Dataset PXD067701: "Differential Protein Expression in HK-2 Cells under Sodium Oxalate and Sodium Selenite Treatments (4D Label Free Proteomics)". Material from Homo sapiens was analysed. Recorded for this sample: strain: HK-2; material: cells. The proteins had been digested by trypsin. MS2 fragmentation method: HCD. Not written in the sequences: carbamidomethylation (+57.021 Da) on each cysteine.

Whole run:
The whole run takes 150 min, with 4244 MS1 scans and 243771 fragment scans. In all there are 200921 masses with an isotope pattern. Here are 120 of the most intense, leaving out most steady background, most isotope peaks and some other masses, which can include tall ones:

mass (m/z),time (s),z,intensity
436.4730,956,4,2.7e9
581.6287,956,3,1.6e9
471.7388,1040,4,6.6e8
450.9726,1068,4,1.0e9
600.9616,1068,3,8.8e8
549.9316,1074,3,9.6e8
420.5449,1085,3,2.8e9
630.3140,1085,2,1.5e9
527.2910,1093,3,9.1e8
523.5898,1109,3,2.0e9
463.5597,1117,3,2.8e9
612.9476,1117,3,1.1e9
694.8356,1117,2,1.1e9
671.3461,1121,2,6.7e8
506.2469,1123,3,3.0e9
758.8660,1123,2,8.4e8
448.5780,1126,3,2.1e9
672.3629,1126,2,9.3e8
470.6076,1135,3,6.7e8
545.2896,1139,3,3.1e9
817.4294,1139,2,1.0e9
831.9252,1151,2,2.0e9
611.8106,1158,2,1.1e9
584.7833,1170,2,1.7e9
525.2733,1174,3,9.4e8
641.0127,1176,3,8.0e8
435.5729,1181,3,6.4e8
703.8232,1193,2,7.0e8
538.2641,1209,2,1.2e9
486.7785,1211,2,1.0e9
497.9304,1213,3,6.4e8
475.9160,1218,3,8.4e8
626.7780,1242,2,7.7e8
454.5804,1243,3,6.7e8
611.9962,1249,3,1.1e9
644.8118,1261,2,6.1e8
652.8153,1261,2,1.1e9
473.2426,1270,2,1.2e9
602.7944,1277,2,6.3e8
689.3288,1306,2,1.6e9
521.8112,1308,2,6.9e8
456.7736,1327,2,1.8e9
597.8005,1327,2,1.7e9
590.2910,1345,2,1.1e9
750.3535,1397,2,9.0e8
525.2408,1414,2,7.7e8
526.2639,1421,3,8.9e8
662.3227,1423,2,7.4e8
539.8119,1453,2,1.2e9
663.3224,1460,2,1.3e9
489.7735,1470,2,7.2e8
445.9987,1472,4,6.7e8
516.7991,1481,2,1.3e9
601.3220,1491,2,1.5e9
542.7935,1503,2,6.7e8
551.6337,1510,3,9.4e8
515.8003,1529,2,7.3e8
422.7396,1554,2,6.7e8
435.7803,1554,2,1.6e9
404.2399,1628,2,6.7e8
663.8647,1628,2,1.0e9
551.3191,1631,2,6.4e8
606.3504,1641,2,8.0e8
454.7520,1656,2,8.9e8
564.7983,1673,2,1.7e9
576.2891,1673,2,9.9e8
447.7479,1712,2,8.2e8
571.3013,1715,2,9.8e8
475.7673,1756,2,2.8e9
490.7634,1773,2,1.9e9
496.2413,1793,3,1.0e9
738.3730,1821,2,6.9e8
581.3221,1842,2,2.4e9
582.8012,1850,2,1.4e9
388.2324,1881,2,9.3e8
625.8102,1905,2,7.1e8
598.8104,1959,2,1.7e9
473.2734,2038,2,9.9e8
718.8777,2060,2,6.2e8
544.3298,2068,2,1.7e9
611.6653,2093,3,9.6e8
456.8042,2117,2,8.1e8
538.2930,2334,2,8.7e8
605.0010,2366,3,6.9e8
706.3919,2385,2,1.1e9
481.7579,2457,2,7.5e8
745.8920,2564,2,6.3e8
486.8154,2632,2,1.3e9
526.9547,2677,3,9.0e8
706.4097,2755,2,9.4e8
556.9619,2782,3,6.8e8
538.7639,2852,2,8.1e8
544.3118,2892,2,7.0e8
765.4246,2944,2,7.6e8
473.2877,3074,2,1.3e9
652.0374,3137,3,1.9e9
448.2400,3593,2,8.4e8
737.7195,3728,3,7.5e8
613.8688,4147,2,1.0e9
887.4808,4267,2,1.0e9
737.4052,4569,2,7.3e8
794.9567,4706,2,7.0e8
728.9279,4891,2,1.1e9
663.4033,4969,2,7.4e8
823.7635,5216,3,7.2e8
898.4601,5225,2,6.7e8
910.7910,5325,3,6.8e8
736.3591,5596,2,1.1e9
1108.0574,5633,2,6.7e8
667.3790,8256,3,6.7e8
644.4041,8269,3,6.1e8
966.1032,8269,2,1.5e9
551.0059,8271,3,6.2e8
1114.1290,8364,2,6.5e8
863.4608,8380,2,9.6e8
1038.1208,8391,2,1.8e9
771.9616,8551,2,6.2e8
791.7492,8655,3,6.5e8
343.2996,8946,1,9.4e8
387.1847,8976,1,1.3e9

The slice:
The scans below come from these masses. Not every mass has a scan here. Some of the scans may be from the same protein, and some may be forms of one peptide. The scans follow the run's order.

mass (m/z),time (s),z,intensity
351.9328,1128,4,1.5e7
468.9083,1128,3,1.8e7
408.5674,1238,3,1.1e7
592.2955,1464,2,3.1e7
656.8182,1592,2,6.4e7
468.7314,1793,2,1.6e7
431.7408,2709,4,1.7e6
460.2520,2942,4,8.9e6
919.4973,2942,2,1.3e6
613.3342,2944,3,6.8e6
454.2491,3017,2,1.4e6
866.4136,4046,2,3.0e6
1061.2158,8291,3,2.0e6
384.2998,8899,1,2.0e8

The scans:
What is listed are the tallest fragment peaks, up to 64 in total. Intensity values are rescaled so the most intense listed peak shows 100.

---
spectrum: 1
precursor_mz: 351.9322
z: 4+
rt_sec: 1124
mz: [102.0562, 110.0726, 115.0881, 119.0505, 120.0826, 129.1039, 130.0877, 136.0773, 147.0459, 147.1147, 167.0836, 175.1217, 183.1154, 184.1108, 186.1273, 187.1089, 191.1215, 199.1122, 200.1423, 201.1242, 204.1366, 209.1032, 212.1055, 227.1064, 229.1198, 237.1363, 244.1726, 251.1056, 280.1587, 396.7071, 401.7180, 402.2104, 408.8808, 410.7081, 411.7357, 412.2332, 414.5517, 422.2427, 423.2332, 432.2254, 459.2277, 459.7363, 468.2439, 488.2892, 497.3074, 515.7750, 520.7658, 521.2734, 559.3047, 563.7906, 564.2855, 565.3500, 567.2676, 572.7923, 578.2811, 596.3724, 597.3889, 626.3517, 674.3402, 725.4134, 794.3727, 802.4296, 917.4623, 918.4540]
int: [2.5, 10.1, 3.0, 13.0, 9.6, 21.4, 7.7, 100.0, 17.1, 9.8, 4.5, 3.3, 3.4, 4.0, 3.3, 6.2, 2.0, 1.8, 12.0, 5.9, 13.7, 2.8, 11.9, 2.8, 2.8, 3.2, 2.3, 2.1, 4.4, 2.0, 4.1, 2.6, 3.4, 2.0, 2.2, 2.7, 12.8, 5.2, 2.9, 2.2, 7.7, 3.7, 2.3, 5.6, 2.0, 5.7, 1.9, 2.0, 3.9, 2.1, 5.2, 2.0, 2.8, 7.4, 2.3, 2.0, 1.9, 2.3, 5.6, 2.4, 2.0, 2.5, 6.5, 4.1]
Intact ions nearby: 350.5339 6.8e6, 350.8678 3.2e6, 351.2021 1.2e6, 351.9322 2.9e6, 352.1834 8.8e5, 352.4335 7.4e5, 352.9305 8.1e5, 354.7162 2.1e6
Peptide: YPNIDKDHAFGK
Match confidence: 0.99
Source protein: Signal transducer and activator of transcription 1-alpha/beta (STAT1, P42224)
Explained peaks: {"immonium Y": 136.0773, "y1-H2O": 129.1039, "y2": 204.1366, "y11³⁺": 414.5517, "internal PN": 212.1055, "immonium H": 110.0726, "y1": 147.1147, "immonium F": 120.0826, "y1-NH3": 130.0877, "y8²⁺": 459.2277, "y10²⁺": 572.7923, "y8": 917.4623, "y2-NH3": 187.1089, "internal ID-CO": 201.1242, "y9²⁺": 515.7750, "y10-NH3²⁺": 564.2855, "y4": 422.2427, "y5²⁺": 280.1587, "y7²⁺": 401.7180, "internal PN-CO": 184.1108, "y5": 559.3047, "y2-H2O": 186.1273, "internal ID": 229.1198, "y7": 802.4296, "y10-H2O²⁺": 563.7906}

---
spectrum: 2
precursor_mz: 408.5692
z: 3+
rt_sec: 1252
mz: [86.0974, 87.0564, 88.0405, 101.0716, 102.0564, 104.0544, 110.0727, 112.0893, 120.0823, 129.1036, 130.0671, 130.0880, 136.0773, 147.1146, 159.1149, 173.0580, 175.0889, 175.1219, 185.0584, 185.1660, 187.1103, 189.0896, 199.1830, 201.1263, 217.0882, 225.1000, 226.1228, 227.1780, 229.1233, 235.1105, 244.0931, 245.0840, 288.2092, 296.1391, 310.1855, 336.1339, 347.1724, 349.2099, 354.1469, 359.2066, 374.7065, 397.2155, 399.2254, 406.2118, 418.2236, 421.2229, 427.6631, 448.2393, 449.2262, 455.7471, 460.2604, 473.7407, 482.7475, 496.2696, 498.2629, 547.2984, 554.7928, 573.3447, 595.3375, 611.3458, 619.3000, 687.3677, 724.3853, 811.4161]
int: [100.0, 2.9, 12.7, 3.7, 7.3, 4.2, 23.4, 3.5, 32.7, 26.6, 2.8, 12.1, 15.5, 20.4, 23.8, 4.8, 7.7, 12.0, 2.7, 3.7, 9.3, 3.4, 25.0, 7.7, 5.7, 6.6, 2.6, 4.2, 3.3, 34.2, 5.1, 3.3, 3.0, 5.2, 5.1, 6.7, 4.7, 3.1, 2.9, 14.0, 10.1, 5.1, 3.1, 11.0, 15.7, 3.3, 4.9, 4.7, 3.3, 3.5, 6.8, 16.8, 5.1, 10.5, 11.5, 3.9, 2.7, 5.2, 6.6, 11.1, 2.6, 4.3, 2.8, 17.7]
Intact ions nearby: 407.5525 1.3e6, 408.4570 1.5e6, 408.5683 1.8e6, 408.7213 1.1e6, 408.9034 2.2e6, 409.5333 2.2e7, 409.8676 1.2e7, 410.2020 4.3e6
Peptide: LISVSEVHPSR
Match confidence: 0.99
Source protein: Signal transducer and activator of transcription 1-alpha/beta (STAT1, P42224)
Explained peaks: {"immonium L/I": 86.0974, "a2": 199.1830, "immonium H": 110.0727, "y7": 811.4161, "y3": 359.2066, "y1": 175.1219, "b6-H2O": 611.3458, "y7²⁺": 406.2118, "y4": 496.2696, "immonium E": 102.0564, "y5": 595.3375, "b2": 227.1780, "y10-NH3²⁺": 547.2984, "immonium R-NH3": 112.0893, "y8²⁺": 455.7471, "internal VHPS": 421.2229, "y6": 724.3853}

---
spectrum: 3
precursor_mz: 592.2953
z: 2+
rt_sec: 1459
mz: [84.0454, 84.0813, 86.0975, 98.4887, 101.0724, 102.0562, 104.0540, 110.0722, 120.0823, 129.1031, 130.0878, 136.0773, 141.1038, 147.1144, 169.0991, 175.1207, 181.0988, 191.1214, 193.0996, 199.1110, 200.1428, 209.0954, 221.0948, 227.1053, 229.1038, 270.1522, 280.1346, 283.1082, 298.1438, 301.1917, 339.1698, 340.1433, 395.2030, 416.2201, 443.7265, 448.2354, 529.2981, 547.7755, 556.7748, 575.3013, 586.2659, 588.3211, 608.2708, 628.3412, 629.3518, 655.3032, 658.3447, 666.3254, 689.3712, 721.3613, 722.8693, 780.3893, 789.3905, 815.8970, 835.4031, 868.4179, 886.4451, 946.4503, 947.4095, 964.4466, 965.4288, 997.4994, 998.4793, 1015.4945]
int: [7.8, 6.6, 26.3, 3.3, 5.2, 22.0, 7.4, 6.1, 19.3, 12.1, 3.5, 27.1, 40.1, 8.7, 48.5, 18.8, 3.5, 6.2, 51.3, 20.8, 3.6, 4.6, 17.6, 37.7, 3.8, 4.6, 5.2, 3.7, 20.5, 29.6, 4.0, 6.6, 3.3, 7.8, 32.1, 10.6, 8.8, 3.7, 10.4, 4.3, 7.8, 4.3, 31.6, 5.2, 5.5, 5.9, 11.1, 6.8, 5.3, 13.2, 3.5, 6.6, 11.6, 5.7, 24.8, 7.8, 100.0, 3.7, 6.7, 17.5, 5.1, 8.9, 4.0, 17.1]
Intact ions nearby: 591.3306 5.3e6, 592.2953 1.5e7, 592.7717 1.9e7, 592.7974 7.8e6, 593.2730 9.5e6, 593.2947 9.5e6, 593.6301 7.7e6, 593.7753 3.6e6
Peptide: APEPMELDGPK
Match confidence: 0.99
Source protein: Signal transducer and activator of transcription 1-alpha/beta (STAT1, P42224)
Explained peaks: {"y8": 886.4451, "b2": 169.0991, "a2": 141.1038, "internal PE": 227.1053, "y8²⁺": 443.7265, "y3": 301.1917, "immonium L/I": 86.0975, "immonium E": 102.0562, "internal PE-CO": 199.1110, "b3": 298.1438, "y9": 1015.4945, "y1-H2O": 129.1031, "y7": 789.3905, "y6": 658.3447, "y10²⁺": 556.7748, "y1": 147.1144, "immonium E-H2O": 84.0454, "y4": 416.2201, "immonium M": 104.0540, "immonium K-NH3": 84.0813, "b3-H2O": 280.1346, "internal PE-H2O": 209.0954, "internal PM": 229.1038, "y10-H2O²⁺": 547.7755, "y1-NH3": 130.0878}

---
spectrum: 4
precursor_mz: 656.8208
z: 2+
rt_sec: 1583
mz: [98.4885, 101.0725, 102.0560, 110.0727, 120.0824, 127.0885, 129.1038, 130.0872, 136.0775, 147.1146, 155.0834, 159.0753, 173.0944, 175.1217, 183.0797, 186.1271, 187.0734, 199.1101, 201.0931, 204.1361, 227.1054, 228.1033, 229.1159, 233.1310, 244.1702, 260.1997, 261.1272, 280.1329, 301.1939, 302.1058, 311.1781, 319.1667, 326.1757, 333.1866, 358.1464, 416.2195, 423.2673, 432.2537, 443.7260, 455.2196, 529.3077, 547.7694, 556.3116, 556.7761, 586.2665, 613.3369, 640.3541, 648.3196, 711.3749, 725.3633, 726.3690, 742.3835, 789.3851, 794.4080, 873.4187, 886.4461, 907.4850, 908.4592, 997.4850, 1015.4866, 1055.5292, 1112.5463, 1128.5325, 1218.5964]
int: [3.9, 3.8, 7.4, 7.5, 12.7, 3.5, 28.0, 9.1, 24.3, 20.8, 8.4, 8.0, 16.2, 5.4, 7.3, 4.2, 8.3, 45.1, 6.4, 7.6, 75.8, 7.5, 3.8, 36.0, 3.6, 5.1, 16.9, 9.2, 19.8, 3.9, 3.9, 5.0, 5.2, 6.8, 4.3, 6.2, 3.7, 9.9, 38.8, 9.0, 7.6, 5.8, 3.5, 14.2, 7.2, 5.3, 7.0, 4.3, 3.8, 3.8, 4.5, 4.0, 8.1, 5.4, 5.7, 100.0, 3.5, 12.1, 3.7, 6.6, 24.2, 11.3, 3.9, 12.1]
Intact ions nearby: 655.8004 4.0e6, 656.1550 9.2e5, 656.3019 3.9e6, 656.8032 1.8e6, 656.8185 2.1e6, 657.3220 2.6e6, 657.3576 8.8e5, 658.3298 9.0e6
Relative to scan 3, the neutral mass is about 129.05 Da heavier. Recurring here: that scan's y1, y3, y4, y7, y8, y8²⁺, y9 and y10²⁺.
Peptide: EAPEPMELDGPK
Match confidence: 0.99
Source protein: Signal transducer and activator of transcription 1-alpha/beta (STAT1, P42224)
Explained peaks: {"y8": 886.4461, "y8²⁺": 443.7260, "y1-H2O": 129.1038, "y1": 147.1146, "y3": 301.1939, "a2": 173.0944, "y10²⁺": 556.7761, "y10": 1112.5463, "b3-H2O": 280.1329, "y1-NH3": 130.0872, "y7": 789.3851, "y5": 529.3077, "a1": 102.0560, "b2-H2O": 183.0797, "internal PMELD": 586.2665, "y9": 1015.4866, "b2": 201.0931, "y4": 416.2195, "y10-H2O²⁺": 547.7694, "internal EPM": 358.1464, "y9-H2O": 997.4850, "y2": 244.1702}

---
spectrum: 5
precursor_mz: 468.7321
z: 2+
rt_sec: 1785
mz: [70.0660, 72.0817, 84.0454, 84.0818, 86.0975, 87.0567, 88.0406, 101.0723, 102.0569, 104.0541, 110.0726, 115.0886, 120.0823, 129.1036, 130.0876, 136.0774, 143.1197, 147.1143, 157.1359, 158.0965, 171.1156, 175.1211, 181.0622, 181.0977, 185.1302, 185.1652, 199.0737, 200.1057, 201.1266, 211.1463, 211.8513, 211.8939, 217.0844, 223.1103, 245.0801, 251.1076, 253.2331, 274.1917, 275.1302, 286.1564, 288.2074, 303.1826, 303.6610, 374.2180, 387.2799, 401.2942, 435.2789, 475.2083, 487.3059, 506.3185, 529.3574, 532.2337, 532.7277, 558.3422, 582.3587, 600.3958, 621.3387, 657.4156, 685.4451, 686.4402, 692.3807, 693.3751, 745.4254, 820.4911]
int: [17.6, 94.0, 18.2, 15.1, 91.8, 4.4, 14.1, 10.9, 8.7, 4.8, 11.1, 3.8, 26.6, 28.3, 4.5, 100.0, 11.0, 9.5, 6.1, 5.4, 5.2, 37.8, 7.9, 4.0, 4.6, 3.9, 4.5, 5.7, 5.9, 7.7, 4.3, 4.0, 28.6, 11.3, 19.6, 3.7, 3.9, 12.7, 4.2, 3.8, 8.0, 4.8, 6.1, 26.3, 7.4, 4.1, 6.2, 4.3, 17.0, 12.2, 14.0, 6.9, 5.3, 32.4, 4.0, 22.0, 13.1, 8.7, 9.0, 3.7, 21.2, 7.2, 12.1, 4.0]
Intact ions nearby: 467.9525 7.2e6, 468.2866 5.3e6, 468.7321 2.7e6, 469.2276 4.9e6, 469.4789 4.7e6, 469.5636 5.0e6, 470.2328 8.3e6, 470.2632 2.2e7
Peptide: DEADAFLR
Match confidence: 0.99
Source protein: ATPase family AAA domain-containing protein 3A (ATAD3A, Q9NVI7) (or a close relative)
Explained peaks: {"immonium L/I": 86.0975, "y1": 175.1211, "a2": 217.0844, "immonium F": 120.0823, "y6": 692.3807, "b2": 245.0801, "immonium E-H2O": 84.0454, "a1": 88.0406, "y5": 621.3387, "y4": 506.3185, "immonium E": 102.0569, "y2": 288.2074, "y3": 435.2789, "y1-NH3": 158.0965}

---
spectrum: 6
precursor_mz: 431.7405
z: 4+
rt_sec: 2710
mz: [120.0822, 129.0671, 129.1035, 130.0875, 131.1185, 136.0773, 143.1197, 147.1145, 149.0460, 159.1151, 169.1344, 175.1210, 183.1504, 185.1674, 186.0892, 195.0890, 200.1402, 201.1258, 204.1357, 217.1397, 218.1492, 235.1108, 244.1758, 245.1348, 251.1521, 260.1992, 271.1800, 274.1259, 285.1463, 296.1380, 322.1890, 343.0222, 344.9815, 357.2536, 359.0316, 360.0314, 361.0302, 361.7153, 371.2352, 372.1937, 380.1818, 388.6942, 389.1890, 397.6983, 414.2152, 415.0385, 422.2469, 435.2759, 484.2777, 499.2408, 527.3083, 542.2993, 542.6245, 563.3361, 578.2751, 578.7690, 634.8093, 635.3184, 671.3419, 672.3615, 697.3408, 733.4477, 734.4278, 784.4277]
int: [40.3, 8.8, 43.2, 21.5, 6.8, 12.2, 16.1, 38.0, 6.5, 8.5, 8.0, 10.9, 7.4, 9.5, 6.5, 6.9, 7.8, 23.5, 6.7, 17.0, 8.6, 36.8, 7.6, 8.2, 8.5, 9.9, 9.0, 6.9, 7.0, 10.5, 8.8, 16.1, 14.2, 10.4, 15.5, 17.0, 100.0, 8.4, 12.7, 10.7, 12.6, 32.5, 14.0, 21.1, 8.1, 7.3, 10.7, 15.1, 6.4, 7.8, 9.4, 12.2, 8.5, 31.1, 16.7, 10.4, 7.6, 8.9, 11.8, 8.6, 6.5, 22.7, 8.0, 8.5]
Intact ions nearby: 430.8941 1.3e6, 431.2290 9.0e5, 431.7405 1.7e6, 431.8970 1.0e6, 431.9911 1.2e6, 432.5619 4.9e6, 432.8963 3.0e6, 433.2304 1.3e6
Peptide: VTGHYISPFHDIPLK
Match confidence: 0.70
Alternative assignments: none of these, 0.30
Source protein: Inorganic pyrophosphatase 2, mitochondrial (PPA2, Q9H2U2), if the peptide is right
Explained peaks: {"y1-H2O": 129.1035, "immonium F": 120.0822, "y1": 147.1145, "b2": 201.1258, "y1-NH3": 130.0875, "immonium Y": 136.0773, "y14³⁺": 542.2993, "y3": 357.2536, "y2": 260.1992, "y6²⁺": 361.7153}

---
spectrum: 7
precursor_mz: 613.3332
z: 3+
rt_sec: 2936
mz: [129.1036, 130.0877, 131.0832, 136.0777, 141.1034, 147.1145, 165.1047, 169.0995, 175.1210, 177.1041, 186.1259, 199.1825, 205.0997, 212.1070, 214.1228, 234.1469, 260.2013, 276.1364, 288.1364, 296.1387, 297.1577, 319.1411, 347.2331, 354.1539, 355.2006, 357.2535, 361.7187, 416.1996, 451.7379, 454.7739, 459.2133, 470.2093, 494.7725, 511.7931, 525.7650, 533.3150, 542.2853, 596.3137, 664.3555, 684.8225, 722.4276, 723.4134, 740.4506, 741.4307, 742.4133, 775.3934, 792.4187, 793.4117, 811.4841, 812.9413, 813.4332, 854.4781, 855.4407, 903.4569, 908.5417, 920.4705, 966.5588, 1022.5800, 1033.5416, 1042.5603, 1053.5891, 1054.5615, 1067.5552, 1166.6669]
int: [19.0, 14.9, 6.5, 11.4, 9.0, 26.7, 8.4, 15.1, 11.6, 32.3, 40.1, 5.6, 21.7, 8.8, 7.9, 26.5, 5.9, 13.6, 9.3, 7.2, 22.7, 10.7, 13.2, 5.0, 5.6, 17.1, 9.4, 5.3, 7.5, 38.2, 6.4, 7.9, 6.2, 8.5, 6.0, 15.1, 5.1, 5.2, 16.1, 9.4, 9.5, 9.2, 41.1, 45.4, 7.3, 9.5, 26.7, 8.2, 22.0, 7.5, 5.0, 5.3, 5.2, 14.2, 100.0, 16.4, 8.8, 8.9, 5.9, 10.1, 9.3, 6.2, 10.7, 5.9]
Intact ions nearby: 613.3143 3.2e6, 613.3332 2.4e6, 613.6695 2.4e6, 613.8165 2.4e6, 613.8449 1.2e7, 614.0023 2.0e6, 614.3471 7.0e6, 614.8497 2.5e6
Peptide: NVTGHYISPFHDIPLK
Match confidence: 0.99
Source protein: Inorganic pyrophosphatase 2, mitochondrial (PPA2, Q9H2U2)
Explained peaks: {"a2": 186.1259, "y1": 147.1145, "b3-H2O": 297.1577, "y1-H2O": 129.1036, "y3": 357.2535, "y1-NH3": 130.0877, "immonium Y": 136.0777, "y6": 722.4276, "b12²⁺": 684.8225, "y6²⁺": 361.7187, "y9": 1053.5891, "y8": 966.5588, "b2": 214.1228, "y14²⁺": 812.9413, "internal TGH": 296.1387, "y10": 1166.6669, "y2": 260.2013}

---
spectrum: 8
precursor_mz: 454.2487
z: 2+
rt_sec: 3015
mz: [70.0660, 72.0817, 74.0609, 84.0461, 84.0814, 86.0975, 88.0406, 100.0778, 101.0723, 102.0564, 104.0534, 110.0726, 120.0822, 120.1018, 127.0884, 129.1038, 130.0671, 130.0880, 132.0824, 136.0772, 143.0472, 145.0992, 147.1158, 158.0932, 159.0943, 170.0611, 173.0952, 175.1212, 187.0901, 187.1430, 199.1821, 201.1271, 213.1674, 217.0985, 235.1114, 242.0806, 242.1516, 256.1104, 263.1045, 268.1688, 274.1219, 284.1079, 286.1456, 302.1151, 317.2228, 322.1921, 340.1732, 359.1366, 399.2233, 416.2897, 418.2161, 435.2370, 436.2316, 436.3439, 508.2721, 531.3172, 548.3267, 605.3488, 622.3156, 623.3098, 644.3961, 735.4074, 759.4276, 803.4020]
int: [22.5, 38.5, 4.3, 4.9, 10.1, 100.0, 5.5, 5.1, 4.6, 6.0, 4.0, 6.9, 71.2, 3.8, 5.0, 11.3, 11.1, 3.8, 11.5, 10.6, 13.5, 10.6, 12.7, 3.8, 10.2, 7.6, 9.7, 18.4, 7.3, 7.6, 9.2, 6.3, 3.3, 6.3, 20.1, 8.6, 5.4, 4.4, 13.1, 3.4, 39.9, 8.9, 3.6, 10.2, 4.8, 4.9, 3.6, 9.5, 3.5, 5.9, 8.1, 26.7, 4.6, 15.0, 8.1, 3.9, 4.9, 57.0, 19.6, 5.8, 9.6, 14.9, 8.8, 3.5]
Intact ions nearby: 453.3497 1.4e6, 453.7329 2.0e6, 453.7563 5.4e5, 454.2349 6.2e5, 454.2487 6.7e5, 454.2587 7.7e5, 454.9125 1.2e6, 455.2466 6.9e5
Peptide: ATLNWFR
Match confidence: 0.80
Alternative assignments: none of these, 0.20
Source protein: Inorganic pyrophosphatase 2, mitochondrial (PPA2, Q9H2U2), if the peptide is right
Explained peaks: {"immonium L/I": 86.0975, "immonium F": 120.0822, "y4": 622.3156, "y1": 175.1212, "y5": 735.4074, "a2": 145.0992, "immonium W": 159.0943, "b2": 173.0952, "y3": 508.2721, "y2": 322.1921, "immonium T": 74.0609, "y1-NH3": 158.0932, "b3-H2O": 268.1688}

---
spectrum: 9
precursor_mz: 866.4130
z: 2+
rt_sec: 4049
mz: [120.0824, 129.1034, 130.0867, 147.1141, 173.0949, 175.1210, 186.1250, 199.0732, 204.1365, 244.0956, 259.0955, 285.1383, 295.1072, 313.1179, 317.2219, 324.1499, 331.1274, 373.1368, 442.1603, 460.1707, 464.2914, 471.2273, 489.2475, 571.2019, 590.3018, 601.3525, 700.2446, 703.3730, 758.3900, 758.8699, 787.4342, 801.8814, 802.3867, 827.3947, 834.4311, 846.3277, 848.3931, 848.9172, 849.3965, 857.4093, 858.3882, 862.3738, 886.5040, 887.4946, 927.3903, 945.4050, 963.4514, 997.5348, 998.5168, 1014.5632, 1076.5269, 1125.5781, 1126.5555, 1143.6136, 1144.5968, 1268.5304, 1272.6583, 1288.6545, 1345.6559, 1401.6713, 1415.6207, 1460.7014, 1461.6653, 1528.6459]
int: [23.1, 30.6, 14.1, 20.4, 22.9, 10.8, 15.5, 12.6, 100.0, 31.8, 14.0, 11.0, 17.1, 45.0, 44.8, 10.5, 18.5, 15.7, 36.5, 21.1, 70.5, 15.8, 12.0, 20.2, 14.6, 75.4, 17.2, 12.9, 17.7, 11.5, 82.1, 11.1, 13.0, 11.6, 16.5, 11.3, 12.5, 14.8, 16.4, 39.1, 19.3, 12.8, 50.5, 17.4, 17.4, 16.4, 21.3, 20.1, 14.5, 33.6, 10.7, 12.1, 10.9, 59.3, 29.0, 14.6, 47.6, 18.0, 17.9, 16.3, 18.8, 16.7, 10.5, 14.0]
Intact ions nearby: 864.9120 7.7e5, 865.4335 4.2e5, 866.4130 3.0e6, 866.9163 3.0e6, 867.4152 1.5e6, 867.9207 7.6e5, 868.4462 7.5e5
Peptide: ESNEEEQVWHFLGK
Match confidence: 0.99
Source protein: Inorganic pyrophosphatase 2, mitochondrial (PPA2, Q9H2U2)
Explained peaks: {"y2": 204.1365, "y6": 787.4342, "y5": 601.3525, "y4": 464.2914, "y9": 1143.6136, "y7": 886.5040, "y10": 1272.6583, "b3-H2O": 313.1179, "y3": 317.2219, "precursor-H2O²⁺": 857.4093, "b4-H2O": 442.1603, "y8": 1014.5632, "internal NE": 244.0956, "y1-H2O": 129.1034, "immonium F": 120.0824, "b4": 460.1707, "y1": 147.1141, "b5-H2O": 571.2019, "y8-NH3": 997.5348, "b11": 1415.6207, "b3": 331.1274, "b8-H2O": 927.3903, "b6-H2O": 700.2446, "internal NEE": 373.1368, "y2-H2O": 186.1250, "b10": 1268.5304, "y1-NH3": 130.0867, "internal EE": 259.0955, "y13²⁺ 13C": 802.3867, "b2-H2O": 199.0732, "b7": 846.3277, "y13²⁺": 801.8814, "internal HF": 285.1383, "internal WH": 324.1499}

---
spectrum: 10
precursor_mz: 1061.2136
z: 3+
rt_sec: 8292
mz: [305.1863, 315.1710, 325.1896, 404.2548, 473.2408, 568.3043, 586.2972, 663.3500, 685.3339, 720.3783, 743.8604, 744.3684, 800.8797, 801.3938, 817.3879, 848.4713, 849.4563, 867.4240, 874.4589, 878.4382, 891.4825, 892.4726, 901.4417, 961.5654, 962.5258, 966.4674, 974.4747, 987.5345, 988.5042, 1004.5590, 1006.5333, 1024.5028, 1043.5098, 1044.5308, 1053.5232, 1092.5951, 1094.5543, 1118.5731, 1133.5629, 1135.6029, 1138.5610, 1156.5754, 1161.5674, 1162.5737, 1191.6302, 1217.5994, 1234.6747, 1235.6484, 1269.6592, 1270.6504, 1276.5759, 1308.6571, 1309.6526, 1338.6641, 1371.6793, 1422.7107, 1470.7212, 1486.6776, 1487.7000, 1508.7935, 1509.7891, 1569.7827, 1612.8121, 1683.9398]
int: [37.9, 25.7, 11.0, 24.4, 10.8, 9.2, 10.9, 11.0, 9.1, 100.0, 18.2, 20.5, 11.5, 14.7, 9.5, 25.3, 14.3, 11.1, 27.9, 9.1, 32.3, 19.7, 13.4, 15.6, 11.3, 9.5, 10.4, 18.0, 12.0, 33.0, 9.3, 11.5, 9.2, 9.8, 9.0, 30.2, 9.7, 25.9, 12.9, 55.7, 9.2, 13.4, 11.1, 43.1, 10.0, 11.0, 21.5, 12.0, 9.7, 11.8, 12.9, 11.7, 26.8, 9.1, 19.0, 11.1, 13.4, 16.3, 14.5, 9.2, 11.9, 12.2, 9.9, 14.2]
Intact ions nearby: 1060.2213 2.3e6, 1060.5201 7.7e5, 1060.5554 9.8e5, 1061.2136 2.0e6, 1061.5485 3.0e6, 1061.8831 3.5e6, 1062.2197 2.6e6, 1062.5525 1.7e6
Peptide: SINPLGGFVHYGEVTNDFVMLK(carb)GCVVGTK
Match confidence: 0.40
Alternative assignments: none of these, 0.60
Source protein: Large ribosomal subunit protein uL3 (RPL3, P39023), if the peptide is right
Explained peaks: {"y7": 720.3783, "y10": 1135.6029, "y3": 305.1863, "y9": 1004.5590, "y8": 891.4825, "y8-NH3": 874.4589, "y10-NH3": 1118.5731, "b3": 315.1710, "y4": 404.2548, "y11": 1234.6747, "b13": 1371.6793, "y9-NH3": 987.5345, "b14": 1470.7212, "internal INP": 325.1896, "y6": 663.3500, "b18²⁺": 974.4747, "y10²⁺": 568.3043}

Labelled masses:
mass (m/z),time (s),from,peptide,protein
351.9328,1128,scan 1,YPNIDKDHAFGK,STAT1
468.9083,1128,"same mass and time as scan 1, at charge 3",YPNIDKDHAFGK,STAT1
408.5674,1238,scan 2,LISVSEVHPSR,STAT1
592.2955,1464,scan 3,APEPMELDGPK,STAT1
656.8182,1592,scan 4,EAPEPMELDGPK,STAT1
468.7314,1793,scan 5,DEADAFLR,ATAD3A (or a close relative)
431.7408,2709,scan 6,VTGHYISPFHDIPLK (uncertain),"PPA2, if the peptide is right"
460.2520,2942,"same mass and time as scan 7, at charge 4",NVTGHYISPFHDIPLK,PPA2
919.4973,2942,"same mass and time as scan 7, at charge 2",NVTGHYISPFHDIPLK,PPA2
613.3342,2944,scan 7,NVTGHYISPFHDIPLK,PPA2
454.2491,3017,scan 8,ATLNWFR (uncertain),"PPA2, if the peptide is right"
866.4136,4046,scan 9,ESNEEEQVWHFLGK,PPA2
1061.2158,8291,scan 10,SINPLGGFVHYGEVTNDFVMLK(carb)GCVVGTK (only a guess),"RPL3, if the peptide is right"
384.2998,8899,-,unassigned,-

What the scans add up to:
- Scans 1, 2, 3 and 4: 4 peptides of Signal transducer and activator of transcription 1-alpha/beta (STAT1, P42224). These scans cover residues 668-679, 686-697 and 706-716 of its 750 residues.
- Scans 7 and 9: 2 peptides of Inorganic pyrophosphatase 2, mitochondrial (PPA2, Q9H2U2). These scans cover residues 54-69 and 321-334 of its 334 residues. Scans 6 and 8 may belong here too.